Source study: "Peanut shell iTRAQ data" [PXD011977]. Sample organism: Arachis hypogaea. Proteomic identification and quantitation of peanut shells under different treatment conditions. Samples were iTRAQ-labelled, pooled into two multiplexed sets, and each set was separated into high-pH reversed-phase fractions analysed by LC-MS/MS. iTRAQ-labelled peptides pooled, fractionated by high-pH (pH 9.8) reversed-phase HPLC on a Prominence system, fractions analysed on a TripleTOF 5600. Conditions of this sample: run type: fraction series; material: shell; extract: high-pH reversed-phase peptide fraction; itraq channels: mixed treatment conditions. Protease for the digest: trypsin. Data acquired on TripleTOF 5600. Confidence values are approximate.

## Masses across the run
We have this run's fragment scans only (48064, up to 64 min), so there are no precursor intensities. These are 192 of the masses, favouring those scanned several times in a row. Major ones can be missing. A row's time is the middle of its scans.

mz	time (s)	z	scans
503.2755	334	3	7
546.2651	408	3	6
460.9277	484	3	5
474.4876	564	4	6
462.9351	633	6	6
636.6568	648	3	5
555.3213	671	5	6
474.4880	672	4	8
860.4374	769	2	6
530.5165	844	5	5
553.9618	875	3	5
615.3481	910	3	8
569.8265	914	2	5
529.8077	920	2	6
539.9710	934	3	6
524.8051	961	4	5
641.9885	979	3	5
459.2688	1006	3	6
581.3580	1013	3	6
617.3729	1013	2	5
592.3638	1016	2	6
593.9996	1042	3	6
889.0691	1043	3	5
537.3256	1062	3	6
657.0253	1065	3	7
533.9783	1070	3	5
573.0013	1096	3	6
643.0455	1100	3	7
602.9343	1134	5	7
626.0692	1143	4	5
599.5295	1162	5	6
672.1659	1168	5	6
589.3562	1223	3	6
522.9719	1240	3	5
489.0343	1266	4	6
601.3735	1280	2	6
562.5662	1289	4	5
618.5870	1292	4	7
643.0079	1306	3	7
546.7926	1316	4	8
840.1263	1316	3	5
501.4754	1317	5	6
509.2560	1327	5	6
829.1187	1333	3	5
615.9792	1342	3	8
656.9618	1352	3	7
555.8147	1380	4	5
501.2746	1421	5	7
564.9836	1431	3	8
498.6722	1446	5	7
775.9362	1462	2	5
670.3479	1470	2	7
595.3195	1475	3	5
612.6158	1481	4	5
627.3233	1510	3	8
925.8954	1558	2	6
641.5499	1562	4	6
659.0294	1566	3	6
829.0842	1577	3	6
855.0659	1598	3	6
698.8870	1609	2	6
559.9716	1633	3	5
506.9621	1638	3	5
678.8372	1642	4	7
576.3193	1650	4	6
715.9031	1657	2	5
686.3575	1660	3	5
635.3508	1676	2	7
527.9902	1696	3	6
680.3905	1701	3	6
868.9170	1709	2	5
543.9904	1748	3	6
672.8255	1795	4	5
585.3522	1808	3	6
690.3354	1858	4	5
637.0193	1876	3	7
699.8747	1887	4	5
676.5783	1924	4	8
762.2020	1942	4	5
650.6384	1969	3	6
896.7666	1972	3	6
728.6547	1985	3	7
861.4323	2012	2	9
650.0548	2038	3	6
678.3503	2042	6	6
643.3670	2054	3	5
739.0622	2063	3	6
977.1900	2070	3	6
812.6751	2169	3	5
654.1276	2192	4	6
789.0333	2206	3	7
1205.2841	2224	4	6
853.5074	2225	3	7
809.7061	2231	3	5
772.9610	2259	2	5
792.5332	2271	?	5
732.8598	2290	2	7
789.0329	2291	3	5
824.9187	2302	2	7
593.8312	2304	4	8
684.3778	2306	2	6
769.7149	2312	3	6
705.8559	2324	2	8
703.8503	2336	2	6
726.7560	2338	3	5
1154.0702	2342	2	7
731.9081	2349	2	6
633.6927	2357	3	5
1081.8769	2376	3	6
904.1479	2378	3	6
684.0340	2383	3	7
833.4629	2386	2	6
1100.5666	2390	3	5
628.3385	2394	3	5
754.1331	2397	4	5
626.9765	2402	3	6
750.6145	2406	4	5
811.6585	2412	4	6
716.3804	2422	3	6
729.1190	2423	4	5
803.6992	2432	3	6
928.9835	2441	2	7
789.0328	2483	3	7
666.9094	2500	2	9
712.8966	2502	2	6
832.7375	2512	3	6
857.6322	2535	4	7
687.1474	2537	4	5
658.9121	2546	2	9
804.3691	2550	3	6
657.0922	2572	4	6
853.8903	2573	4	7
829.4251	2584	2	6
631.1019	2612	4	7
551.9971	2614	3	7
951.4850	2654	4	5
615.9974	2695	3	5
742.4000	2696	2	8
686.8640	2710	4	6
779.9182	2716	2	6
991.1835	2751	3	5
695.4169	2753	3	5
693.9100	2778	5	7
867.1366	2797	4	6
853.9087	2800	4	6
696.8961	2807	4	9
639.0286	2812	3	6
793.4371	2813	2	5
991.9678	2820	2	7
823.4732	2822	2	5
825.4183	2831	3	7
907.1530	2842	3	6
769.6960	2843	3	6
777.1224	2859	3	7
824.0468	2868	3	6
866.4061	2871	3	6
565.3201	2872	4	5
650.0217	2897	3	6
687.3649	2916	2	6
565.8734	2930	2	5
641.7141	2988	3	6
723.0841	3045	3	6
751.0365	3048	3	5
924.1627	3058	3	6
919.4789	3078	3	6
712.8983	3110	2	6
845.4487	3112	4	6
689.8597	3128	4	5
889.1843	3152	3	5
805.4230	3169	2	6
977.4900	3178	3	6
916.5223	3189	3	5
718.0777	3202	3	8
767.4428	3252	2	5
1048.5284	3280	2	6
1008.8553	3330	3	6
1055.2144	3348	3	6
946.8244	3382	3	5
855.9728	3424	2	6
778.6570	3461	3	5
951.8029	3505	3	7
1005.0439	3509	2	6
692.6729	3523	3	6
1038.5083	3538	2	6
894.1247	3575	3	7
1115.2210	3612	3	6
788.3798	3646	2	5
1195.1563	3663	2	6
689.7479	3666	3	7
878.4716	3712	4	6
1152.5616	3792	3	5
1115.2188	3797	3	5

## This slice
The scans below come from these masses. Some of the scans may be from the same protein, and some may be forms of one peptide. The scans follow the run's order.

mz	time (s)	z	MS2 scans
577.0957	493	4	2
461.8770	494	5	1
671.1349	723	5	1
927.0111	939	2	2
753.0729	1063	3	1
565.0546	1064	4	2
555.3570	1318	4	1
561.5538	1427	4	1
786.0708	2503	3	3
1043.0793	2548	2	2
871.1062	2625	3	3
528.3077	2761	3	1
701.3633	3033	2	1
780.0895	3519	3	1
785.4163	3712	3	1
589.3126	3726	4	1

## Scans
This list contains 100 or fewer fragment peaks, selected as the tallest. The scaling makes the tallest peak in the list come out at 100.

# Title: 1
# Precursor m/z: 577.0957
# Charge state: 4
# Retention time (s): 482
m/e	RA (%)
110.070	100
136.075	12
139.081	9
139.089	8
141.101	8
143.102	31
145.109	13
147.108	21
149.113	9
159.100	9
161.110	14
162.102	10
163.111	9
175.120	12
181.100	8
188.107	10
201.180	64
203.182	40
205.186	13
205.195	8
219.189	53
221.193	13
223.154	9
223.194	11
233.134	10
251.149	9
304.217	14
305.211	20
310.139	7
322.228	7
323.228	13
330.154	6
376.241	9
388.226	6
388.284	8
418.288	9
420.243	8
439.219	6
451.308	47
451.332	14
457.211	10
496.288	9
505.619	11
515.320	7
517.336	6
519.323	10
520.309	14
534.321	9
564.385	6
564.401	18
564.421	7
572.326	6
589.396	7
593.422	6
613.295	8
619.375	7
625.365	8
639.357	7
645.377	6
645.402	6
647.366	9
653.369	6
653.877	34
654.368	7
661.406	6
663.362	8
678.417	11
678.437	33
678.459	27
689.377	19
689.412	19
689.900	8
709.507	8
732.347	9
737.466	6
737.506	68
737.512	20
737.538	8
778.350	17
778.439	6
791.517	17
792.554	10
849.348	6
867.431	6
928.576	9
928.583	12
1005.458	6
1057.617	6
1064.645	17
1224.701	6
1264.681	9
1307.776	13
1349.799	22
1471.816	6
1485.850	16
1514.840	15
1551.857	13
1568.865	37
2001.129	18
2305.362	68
Interpreted peaks: imm(H) at 110.07; tag ion at 305.21; y1 at 451.31; b9^3 at 505.62; y7-NH3^2 at 520.31; y2 at 564.40; b6^2 at 625.37; b7-NH3^2 at 645.38; b7^2 at 653.88; y3-NH3 at 661.41; y3 at 678.44; b8^2 at 689.41; a1 at 709.51; b1 at 737.51; y4 at 791.52; y5 at 928.58; b4 at 1064.65; y9-NH3 at 1224.70; y11 at 1471.82; b9 at 1514.84; y12-NH3 at 1551.86; y12 at 1568.87; prec at 2305.36
Ranked matches:
1. [iTRAQ8plex]-K[iTRAQ8plex]PTEQGGAHINLK[iTRAQ8plex] 99%
Protein: cellulase (Ahy_A07g031246, A0A445C3B0)

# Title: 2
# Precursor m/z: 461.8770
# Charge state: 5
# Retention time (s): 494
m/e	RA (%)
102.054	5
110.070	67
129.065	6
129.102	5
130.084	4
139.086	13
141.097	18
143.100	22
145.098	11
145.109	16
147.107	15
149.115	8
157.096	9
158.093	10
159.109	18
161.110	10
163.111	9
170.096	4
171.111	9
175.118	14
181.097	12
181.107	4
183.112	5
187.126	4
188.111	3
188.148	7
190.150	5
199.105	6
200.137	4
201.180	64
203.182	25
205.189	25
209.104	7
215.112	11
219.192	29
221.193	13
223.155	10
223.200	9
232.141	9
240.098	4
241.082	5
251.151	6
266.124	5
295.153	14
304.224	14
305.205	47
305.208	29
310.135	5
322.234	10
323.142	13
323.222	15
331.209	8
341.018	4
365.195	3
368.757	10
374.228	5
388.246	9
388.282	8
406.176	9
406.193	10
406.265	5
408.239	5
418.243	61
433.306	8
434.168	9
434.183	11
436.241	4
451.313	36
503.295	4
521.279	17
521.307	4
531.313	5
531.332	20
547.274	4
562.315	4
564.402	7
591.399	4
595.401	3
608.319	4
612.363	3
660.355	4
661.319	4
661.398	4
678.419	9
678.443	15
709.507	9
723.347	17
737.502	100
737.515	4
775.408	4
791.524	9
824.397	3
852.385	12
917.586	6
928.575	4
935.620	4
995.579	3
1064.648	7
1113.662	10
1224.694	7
The same neutral mass as scan 1, in a different charge state and at about the same time. Recurring here: scan 1's b1, b4, y1, y2, y3, y4 and y5.
Interpreted peaks: imm(E) at 102.05; imm(H) at 110.07; tag ion at 305.21; y3-NH3^2 at 331.21; y1-H2O at 433.31; y1 at 451.31; y2 at 564.40; y3 at 678.44; a1 at 709.51; b1 at 737.52; y4 at 791.52; b3-H2O at 917.59; y5 at 928.58; b3 at 935.62; b4 at 1064.65; y8 at 1113.66; y9-NH3 at 1224.69
Ranked matches:
1. [iTRAQ8plex]-K[iTRAQ8plex]PTEQGGAHINLK[iTRAQ8plex] 99%
Protein: cellulase (Ahy_A07g031246, A0A445C3B0)

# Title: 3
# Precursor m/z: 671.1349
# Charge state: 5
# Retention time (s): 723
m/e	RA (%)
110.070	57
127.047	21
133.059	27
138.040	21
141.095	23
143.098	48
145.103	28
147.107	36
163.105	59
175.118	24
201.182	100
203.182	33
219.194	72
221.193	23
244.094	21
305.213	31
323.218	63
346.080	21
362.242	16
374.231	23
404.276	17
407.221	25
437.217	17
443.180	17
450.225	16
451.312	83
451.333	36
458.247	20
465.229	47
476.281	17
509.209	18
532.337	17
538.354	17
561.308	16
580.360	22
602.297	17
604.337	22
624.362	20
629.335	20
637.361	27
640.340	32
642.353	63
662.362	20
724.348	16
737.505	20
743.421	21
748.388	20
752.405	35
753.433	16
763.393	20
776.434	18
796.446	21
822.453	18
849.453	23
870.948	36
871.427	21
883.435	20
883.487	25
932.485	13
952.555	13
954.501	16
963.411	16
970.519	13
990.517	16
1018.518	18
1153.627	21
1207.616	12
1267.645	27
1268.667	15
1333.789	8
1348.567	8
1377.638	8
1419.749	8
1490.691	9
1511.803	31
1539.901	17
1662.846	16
Interpreted peaks: tag ion at 305.21; y1 at 451.31; y2 at 580.36; b6^2 at 642.35; b1 at 737.51; y4 at 752.41; b11^2 at 870.95; y5 at 883.44; y6 at 954.50; b22-H2O^2 at 1377.64; b8 at 1511.80
Ranked matches:
1. [iTRAQ8plex]-K[iTRAQ8plex]SQDSEIDGGDADDDAAVAMN[Deamidated]GEK[iTRAQ8plex] 80%
Protein: Uncharacterized protein (Ahy_B01g054998, A0A445AUR3), if the peptide is right

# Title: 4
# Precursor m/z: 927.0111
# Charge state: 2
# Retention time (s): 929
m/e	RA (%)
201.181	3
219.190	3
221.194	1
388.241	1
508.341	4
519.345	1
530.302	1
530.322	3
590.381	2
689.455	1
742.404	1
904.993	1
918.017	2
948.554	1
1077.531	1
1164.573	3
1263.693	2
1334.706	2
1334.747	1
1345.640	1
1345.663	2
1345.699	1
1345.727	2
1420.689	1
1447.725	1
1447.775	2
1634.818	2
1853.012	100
Interpreted peaks: y2 at 508.34; b2 at 530.32; b4 at 742.40; prec-H2O^2 at 918.02; b9 at 1345.66; prec at 1853.01
Ranked matches:
1. [iTRAQ8plex]-QPDPHDHTLGK[iTRAQ8plex] 45%
Protein: Aminotransferase-like plant mobile domain-containing protein (Ahy_A07g034597, A0A445CC88), if the peptide is right

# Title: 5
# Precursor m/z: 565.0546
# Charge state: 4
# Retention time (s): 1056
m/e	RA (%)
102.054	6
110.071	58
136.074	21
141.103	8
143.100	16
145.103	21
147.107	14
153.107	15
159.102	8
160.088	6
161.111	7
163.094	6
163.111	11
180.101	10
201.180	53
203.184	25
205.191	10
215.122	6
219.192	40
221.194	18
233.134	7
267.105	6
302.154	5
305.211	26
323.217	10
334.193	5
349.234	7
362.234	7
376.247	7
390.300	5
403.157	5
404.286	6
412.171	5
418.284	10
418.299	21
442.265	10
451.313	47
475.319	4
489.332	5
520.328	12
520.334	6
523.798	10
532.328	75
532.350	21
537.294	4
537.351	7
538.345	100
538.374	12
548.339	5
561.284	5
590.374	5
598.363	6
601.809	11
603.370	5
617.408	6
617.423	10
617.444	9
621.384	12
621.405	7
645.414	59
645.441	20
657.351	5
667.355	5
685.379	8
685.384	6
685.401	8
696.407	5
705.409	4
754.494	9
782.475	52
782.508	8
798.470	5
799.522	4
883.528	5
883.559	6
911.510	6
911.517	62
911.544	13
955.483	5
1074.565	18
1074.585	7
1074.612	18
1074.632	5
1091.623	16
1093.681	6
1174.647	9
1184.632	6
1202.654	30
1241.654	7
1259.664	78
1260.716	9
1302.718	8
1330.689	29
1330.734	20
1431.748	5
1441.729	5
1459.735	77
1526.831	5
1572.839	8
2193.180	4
Interpreted peaks: imm(E) at 102.05; imm(H) at 110.07; imm(Y) at 136.07; int. HE at 267.11; tag ion at 305.21; y3-H2O^2 at 334.19; a1 at 390.30; b1 at 418.30; y1 at 451.31; y2-H2O at 520.33; b2 at 532.35; y2 at 538.35; a3 at 617.42; y3-CH4SO at 621.38; b3 at 645.41; b9-NH3^2 at 657.35; y3 at 685.38; b4 at 782.48; y4 at 798.47; a5 at 883.53; b5 at 911.52; b6 at 1074.59; a7 at 1174.65; b7-H2O at 1184.63; b7 at 1202.65; b8-H2O at 1241.65; b8 at 1259.66; b9 at 1330.69; a10 at 1431.75; b10-H2O at 1441.73; b10 at 1459.74; b11 at 1572.84
Ranked matches:
1. [iTRAQ8plex]-LNIHEYQGAELM[Oxidation]SK[iTRAQ8plex] 99%
Protein: Succinate--CoA ligase [ADP-forming] subunit beta, mitochondrial (Ahy_B02g058726, A0A445AFA1)

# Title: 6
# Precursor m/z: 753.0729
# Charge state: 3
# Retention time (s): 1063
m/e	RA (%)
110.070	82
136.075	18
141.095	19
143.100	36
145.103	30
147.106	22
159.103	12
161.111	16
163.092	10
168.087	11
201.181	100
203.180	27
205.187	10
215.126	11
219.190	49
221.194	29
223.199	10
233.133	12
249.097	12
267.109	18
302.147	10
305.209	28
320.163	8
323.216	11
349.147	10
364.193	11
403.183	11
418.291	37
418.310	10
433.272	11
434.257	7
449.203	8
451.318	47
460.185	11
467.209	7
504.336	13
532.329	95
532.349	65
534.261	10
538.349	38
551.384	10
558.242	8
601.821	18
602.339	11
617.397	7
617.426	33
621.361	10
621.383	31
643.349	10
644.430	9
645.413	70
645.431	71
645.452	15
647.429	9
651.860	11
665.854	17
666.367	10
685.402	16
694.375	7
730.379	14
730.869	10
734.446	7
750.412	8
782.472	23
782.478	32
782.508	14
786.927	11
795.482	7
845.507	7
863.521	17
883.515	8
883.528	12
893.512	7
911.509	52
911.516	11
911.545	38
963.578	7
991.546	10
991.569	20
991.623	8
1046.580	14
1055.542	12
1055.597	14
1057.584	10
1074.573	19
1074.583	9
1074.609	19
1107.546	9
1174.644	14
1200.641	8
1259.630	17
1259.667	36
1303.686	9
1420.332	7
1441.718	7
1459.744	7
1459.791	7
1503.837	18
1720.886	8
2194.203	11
Same neutral mass as scan 5, in a different charge state and at about the same time. Recurring here: scan 5's b2, b4, b5, b6, b8, b10, y1 and y2.
Interpreted peaks: imm(H) at 110.07; imm(Y) at 136.08; tag ion at 305.21; int. YQG at 349.15; b1 at 418.29; y1 at 451.32; a2 at 504.34; b2 at 532.35; y2 at 538.35; b7^2 at 601.82; a3 at 617.43; y3-CH4SO at 621.38; b3 at 645.43; b9^2 at 665.85; b10^2 at 730.38; b4 at 782.48; b11^2 at 786.93; a5 at 883.53; b5-H2O at 893.51; b5 at 911.52; y7-CH4SO at 991.57; b6 at 1074.58; b8 at 1259.67; b10-H2O at 1441.72; b10 at 1459.74
Ranked matches:
1. [iTRAQ8plex]-LNIHEYQGAELM[Oxidation]SK[iTRAQ8plex] 99%
Protein: Succinate--CoA ligase [ADP-forming] subunit beta, mitochondrial (Ahy_B02g058726, A0A445AFA1)

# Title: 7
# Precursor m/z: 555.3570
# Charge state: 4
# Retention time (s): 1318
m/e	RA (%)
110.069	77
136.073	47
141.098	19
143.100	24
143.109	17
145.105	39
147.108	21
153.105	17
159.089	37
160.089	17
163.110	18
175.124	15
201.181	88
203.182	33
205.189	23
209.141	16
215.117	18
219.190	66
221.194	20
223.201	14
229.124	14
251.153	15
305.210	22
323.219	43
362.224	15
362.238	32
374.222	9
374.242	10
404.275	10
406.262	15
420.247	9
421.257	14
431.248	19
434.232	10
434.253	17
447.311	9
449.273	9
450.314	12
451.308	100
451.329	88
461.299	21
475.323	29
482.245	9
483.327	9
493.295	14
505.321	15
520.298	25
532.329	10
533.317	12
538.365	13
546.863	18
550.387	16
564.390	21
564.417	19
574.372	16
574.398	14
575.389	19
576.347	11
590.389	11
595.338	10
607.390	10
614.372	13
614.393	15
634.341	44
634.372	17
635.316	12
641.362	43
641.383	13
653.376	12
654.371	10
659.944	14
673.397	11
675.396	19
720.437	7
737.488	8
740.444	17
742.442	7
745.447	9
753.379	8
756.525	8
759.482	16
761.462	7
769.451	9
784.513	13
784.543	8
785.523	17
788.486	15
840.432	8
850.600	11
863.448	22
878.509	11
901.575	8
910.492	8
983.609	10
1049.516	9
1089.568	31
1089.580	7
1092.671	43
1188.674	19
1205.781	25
Interpreted peaks: -
Ranked matches: no peptide assigned

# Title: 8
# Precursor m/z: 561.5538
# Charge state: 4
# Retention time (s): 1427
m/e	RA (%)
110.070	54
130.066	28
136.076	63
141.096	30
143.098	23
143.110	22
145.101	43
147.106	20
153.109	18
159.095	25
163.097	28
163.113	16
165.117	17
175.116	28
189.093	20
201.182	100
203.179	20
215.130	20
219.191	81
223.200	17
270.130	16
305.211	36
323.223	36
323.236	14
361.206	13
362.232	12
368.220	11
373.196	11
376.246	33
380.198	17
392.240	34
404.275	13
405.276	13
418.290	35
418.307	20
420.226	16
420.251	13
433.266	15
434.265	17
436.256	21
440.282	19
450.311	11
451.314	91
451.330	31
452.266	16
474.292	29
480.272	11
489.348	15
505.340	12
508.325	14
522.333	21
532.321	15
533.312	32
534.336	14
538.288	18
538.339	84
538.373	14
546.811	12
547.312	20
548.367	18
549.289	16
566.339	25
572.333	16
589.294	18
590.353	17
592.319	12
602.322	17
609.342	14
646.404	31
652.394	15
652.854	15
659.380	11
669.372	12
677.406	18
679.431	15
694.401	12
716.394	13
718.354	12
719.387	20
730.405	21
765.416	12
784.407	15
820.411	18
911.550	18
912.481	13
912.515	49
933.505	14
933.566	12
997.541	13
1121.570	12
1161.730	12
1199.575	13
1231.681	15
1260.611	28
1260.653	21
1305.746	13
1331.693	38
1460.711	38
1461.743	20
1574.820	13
Interpreted peaks: imm(H) at 110.07; imm(Y) at 136.08; tag ion at 305.21; b4^2 at 392.24; b1 at 418.29; y1 at 451.31; b6^2 at 538.29; y2 at 538.34; b7^2 at 602.32; b3 at 646.40; b5 at 912.52; b8 at 1260.65; b9 at 1331.69; b10 at 1460.71
Ranked matches:
1. [iTRAQ8plex]-LN[Deamidated]IHEYQGAELMSK[iTRAQ8plex] isolated at M+1 90%
Protein: Succinate--CoA ligase [ADP-forming] subunit beta, mitochondrial (Ahy_B02g058726, A0A445AFA1)

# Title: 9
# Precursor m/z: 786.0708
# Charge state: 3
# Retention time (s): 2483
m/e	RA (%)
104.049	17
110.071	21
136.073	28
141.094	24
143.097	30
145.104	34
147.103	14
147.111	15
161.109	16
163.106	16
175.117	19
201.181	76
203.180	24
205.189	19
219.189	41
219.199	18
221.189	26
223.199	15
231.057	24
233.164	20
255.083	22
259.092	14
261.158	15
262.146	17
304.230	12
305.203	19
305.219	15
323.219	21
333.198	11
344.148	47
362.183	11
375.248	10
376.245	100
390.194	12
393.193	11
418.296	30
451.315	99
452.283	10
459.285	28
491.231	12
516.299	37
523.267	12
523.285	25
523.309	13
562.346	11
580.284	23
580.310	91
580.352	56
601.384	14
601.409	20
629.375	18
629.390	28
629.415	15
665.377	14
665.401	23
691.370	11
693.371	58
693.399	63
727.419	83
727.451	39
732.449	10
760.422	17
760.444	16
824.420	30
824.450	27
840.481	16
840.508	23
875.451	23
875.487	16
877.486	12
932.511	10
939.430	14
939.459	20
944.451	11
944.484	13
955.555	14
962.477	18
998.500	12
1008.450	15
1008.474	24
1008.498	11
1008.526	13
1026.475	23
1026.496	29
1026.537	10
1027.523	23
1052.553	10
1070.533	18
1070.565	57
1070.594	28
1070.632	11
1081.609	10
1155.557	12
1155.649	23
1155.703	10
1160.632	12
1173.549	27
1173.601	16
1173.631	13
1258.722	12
Interpreted peaks: b1 at 376.25; y1 at 451.32; b2-CH4SO at 459.29; b2 at 523.29; y2-H2O at 562.35; b3 at 580.31; y2 at 580.35; b4-CH4SO at 629.39; b4 at 693.40; y3 at 727.42; b5 at 824.42; y4 at 840.51; b6-CH4SO at 875.45; b6 at 939.46; y5 at 955.56; b7-H2O at 1008.47; b7 at 1026.50; y6-H2O at 1052.55; y6 at 1070.57; b8-H2O at 1155.56; b8 at 1173.55
Ranked matches:
1. [iTRAQ8plex]-AM[Oxidation]GIMN[Deamidated]SFIN[Deamidated]DIFEK[iTRAQ8plex] 98%
Protein: Histone H2B (Ahy_A01g003225, A0A445ESG0)

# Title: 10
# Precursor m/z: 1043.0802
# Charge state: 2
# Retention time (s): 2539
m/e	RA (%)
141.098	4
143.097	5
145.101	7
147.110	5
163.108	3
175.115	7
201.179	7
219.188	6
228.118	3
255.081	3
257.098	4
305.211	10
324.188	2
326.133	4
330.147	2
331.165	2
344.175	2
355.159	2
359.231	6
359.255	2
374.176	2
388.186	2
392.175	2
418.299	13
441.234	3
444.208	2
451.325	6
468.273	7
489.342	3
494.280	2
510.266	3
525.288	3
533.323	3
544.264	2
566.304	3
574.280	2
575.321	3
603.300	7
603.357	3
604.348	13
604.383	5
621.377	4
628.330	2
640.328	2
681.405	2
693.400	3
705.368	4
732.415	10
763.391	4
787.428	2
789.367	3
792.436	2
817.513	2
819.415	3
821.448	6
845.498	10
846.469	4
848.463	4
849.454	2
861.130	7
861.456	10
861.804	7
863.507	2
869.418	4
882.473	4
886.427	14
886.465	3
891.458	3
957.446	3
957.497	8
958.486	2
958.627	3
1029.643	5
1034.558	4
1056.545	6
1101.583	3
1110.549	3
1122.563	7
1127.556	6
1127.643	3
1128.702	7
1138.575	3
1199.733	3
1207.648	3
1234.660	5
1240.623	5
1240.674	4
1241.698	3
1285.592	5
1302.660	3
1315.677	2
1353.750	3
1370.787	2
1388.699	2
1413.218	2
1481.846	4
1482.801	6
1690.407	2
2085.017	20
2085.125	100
Interpreted peaks: tag ion at 305.21; b1 at 418.30; b2 at 489.34; y5 at 603.30; b4 at 732.42; y7 at 789.37; a5 at 817.51; b5 at 845.50; y8 at 886.43; y9 at 957.45; b7 at 1029.64; prec-NH3^2 at 1034.56; y10 at 1056.55; y11-NH3 at 1110.55; y11 at 1127.56; b8 at 1128.70; b9 at 1199.73; y12 at 1240.67; y13 at 1353.75
Ranked matches:
1. [iTRAQ8plex]-LADQILAVAPADEDALR 99%
Protein: Signal recognition particle subunit SRP72 (Ahy_A03g010195, A0A445DLY7)

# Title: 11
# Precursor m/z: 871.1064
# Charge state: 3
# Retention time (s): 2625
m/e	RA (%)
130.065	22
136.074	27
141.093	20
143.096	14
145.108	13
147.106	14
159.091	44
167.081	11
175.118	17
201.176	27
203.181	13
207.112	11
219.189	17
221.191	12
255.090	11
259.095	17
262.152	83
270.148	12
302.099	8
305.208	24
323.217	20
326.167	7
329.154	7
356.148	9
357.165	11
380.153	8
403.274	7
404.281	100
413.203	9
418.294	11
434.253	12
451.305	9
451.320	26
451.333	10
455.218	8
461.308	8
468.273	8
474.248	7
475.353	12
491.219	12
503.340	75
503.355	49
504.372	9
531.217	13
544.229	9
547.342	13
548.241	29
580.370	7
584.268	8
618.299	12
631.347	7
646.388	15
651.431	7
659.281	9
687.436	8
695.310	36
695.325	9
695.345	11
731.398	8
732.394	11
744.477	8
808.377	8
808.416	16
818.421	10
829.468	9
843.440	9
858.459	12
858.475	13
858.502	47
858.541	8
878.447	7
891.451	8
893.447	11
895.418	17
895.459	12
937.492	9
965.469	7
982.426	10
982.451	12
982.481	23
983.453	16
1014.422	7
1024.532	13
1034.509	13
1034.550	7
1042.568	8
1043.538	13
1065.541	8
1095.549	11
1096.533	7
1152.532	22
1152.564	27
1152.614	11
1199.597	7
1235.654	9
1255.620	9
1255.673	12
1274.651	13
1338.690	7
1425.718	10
Interpreted peaks: imm(W) at 159.09; y1 at 175.12; y2 at 262.15; b1 at 404.28; a2 at 475.35; y5 at 491.22; b2 at 503.36; y6-NH3 at 531.22; y6 at 548.24; b4 at 687.44; y7 at 695.31; b6 at 858.50; y9 at 895.42; y10 at 982.45; b8 at 1042.57; y11 at 1095.55; y12 at 1152.56; b11-H2O at 1255.67
Ranked matches:
1. [iTRAQ8plex]-VVPSGNPSGSSWGISSIFGGGDSR 99%
Protein: Dynamin-related protein 3A (Ahy_B10g101201, A0A444WZ08)

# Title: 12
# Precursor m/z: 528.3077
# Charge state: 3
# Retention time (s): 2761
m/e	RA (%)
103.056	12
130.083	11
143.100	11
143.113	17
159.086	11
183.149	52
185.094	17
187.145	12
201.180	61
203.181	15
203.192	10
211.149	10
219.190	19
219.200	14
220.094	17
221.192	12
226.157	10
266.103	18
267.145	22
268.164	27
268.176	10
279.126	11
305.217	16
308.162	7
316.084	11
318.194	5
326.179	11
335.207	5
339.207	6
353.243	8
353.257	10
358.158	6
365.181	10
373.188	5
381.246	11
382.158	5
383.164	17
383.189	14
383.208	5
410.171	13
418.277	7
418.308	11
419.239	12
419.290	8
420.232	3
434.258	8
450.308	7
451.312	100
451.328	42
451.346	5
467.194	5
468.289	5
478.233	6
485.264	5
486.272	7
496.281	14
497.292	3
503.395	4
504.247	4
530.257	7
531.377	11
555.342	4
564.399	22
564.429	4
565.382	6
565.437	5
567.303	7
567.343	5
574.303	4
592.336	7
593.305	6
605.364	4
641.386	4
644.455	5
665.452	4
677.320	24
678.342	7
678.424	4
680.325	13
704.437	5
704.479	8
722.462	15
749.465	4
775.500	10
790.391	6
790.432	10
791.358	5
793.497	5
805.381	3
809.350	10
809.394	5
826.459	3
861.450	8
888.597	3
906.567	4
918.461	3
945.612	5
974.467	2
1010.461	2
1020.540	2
Interpreted peaks: y1^2 at 226.16; a2 at 267.15; int. PLG at 268.16; int. PLGL at 381.25; int. DPLG at 383.19; b3 at 410.17; y1 at 451.31; y2 at 564.40; y3 at 665.45; b6 at 677.32; y4 at 722.46; y5-H2O at 775.50; b7 at 790.39; y5 at 793.50; b8 at 861.45; y6 at 906.57; b9 at 918.46
Ranked matches:
1. FFDPLGLAGTIK[iTRAQ8plex] 99%
Protein: Chlorophyll a-b binding protein, chloroplastic (Ahy_B10g101278, A0A444WZ23)

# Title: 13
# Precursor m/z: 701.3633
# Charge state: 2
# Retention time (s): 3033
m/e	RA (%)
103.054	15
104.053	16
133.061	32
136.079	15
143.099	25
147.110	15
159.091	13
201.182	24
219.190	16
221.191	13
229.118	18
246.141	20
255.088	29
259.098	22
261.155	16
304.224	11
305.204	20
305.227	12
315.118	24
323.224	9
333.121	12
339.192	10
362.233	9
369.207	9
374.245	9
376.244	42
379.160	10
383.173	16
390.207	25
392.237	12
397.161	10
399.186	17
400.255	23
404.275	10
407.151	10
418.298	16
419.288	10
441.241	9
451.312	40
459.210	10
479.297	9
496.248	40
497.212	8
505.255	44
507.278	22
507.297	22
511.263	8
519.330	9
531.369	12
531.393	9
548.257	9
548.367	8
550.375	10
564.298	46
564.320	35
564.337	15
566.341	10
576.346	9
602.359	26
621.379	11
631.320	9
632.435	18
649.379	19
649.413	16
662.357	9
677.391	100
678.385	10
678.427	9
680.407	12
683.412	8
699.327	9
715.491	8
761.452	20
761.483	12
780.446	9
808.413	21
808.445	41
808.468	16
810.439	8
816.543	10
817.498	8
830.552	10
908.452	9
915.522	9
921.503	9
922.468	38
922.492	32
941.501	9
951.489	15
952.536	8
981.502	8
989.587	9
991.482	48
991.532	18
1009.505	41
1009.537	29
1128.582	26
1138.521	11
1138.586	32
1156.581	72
Interpreted peaks: imm(M) at 104.05; y1 at 133.06; y2-NH3 at 229.12; y2 at 246.14; int. MNS at 333.12; b1 at 376.24; a2 at 479.30; b2 at 507.30; b3 at 564.32; b4 at 677.39; b5 at 808.45; b6 at 922.47; b7-H2O at 991.48; b7 at 1009.51; a8 at 1128.58; b8-H2O at 1138.59; b8 at 1156.58
Ranked matches:
1. [iTRAQ8plex]-AMGIMNSFIN 99%
Protein: Histone H2B (Ahy_A01g003225, A0A445ESG0)

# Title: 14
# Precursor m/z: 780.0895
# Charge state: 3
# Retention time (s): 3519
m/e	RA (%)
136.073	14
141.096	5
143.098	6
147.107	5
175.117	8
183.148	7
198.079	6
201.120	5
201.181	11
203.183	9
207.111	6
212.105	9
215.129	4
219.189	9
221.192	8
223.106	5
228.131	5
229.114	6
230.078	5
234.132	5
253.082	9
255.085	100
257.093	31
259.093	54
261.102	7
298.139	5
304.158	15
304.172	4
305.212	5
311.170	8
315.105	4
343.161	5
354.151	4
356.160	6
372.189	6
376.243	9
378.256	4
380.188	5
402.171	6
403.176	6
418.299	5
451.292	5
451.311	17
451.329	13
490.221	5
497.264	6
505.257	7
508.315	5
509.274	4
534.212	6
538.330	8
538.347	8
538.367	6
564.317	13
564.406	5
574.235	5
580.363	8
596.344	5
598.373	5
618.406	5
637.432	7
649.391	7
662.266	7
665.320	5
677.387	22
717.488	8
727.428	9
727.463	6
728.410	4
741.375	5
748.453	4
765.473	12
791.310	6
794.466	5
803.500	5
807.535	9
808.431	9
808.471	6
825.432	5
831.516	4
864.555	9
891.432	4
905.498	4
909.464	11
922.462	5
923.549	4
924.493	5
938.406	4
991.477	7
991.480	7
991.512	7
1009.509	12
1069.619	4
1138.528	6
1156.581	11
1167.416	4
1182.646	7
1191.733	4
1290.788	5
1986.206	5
Against scan 13, this peptide measures about 936.53 Da heavier. Shared peaks include scan 13's b1, b3, b4, b5, b6, b7 and b8.
Interpreted peaks: tag ion at 305.21; b1 at 376.24; y1 at 451.31; b3 at 564.32; y2 at 580.36; b4 at 677.39; y3 at 727.43; b5 at 808.43; b6 at 922.46; b7-H2O at 991.51; b7 at 1009.51; b8 at 1156.58; y7 at 1182.65
Ranked matches:
1. [iTRAQ8plex]-AMGIMNSFINDIFEK[iTRAQ8plex] 90%
Protein: Histone H2B (Ahy_A01g003225, A0A445ESG0)

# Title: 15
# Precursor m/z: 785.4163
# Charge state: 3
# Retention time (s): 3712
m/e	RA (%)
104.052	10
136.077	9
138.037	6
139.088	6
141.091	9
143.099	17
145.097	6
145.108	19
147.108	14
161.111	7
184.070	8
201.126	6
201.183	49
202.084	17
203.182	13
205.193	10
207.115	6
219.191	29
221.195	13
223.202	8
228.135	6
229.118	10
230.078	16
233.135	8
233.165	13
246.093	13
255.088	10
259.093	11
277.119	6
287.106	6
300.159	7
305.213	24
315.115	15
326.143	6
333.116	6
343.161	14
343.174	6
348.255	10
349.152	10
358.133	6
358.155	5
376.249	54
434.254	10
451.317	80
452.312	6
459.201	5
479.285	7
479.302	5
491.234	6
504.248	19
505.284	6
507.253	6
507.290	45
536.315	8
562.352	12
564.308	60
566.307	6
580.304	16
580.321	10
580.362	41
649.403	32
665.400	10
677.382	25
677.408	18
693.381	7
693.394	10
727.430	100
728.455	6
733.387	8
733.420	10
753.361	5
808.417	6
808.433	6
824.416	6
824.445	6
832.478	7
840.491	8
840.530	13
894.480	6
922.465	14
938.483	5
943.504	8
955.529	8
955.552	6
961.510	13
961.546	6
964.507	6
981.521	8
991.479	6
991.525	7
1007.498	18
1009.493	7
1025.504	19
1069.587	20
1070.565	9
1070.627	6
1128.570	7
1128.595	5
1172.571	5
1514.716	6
Compared with scan 9, this peptide measures about 1.96 Da lighter. Shared peaks include scan 9's b1, y1, y2 and y3.
Interpreted peaks: imm(M) at 104.05; tag ion at 305.21; int. IND at 343.16; a1 at 348.26; int. NSF at 349.15; b1 at 376.25; y1 at 451.32; a2 at 479.30; b2 at 507.29; a3 at 536.32; y2-H2O at 562.35; b3 at 564.31; y2 at 580.36; a4 at 649.40; b4 at 677.41; y3 at 727.43; b5 at 824.45; b6 at 938.48; y5 at 955.53; b7-CH4SO at 961.51; b7-H2O at 1007.50; b7 at 1025.50; y6 at 1069.59; b8 at 1172.57; b11 at 1514.72
Ranked matches:
1. [iTRAQ8plex]-AMGIM[Oxidation]NSFINDIFEK[iTRAQ8plex] 99%
Protein: Histone H2B (Ahy_A01g003225, A0A445ESG0)

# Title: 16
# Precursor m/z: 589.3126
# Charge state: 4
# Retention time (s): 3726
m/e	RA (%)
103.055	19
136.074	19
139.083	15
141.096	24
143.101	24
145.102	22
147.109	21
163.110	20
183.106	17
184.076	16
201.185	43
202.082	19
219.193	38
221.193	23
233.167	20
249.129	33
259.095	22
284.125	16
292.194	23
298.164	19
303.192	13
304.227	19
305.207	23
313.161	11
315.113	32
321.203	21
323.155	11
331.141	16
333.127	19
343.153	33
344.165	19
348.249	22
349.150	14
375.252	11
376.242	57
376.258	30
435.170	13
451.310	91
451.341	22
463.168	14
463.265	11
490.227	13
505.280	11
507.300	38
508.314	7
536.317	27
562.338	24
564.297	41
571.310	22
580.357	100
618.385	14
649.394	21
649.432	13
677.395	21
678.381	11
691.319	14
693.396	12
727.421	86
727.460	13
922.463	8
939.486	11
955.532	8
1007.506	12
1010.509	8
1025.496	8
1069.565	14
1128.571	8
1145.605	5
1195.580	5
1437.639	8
The same neutral mass as scan 15, at another charge and at about the same time. Recurring here: that scan's b3, b4, b7, y1, y2, y3, y5 and y6.
Interpreted peaks: tag ion at 305.21; a1 at 348.25; int. NSF at 349.15; b1 at 376.24; y1 at 451.31; int. FIND at 490.23; b2 at 507.30; a3 at 536.32; y2-H2O at 562.34; b3 at 564.30; y2 at 580.36; a4 at 649.39; b4 at 677.40; y3 at 727.42; y5 at 955.53; b7-H2O at 1007.51; b7 at 1025.50; y6 at 1069.57
Ranked matches:
1. [iTRAQ8plex]-AMGIM[Oxidation]NSFINDIFEK[iTRAQ8plex] 98%
Protein: Histone H2B (Ahy_A01g003225, A0A445ESG0)

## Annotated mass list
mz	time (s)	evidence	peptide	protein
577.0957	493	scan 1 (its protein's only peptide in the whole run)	[iTRAQ8plex]-K[iTRAQ8plex]PTEQGGAHINLK[iTRAQ8plex]	cellulase (A0A445C3B0) (rests on one peptide)
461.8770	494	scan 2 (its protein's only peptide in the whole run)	[iTRAQ8plex]-K[iTRAQ8plex]PTEQGGAHINLK[iTRAQ8plex]	cellulase (A0A445C3B0) (rests on one peptide)
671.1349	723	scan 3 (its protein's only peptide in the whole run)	[iTRAQ8plex]-K[iTRAQ8plex]SQDSEIDGGDADDDAAVAMN[Deamidated]GEK[iTRAQ8plex] (uncertain)	Uncharacterized protein (A0A445AUR3), if the peptide is right (rests on one peptide)
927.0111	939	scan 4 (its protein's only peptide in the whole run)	[iTRAQ8plex]-QPDPHDHTLGK[iTRAQ8plex] (only a guess)	Aminotransferase-like plant mobile domain-containing protein (A0A445CC88), if the peptide is right (rests on one peptide)
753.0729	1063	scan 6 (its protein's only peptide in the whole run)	[iTRAQ8plex]-LNIHEYQGAELM[Oxidation]SK[iTRAQ8plex]	Succinate--CoA ligase [ADP-forming] subunit beta, mitochondrial (A0A445AFA1) (rests on one peptide)
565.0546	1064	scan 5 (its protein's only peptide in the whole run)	[iTRAQ8plex]-LNIHEYQGAELM[Oxidation]SK[iTRAQ8plex]	Succinate--CoA ligase [ADP-forming] subunit beta, mitochondrial (A0A445AFA1) (rests on one peptide)
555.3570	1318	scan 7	not assigned	-
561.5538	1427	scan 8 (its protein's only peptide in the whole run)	[iTRAQ8plex]-LN[Deamidated]IHEYQGAELMSK[iTRAQ8plex] isolated at M+1	Succinate--CoA ligase [ADP-forming] subunit beta, mitochondrial (A0A445AFA1) (rests on one peptide)
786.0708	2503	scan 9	[iTRAQ8plex]-AM[Oxidation]GIMN[Deamidated]SFIN[Deamidated]DIFEK[iTRAQ8plex]	Histone H2B (A0A445ESG0)
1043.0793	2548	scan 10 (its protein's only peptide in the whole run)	[iTRAQ8plex]-LADQILAVAPADEDALR	Signal recognition particle subunit SRP72 (A0A445DLY7) (rests on one peptide)
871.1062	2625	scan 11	[iTRAQ8plex]-VVPSGNPSGSSWGISSIFGGGDSR	Dynamin-related protein 3A (A0A444WZ08)
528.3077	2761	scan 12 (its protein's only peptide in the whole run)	FFDPLGLAGTIK[iTRAQ8plex]	Chlorophyll a-b binding protein, chloroplastic (A0A444WZ23) (rests on one peptide)
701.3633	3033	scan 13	[iTRAQ8plex]-AMGIMNSFIN	Histone H2B (A0A445ESG0)
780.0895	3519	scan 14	[iTRAQ8plex]-AMGIMNSFINDIFEK[iTRAQ8plex]	Histone H2B (A0A445ESG0)
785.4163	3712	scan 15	[iTRAQ8plex]-AMGIM[Oxidation]NSFINDIFEK[iTRAQ8plex]	Histone H2B (A0A445ESG0)
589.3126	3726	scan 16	[iTRAQ8plex]-AMGIM[Oxidation]NSFINDIFEK[iTRAQ8plex]	Histone H2B (A0A445ESG0)

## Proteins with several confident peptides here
- Scans 9, 13, 14, 15 and 16: 2 peptides of Histone H2B (Ahy_A01g003225, A0A445ESG0). These scans cover residues 79-93 of its 344 residues.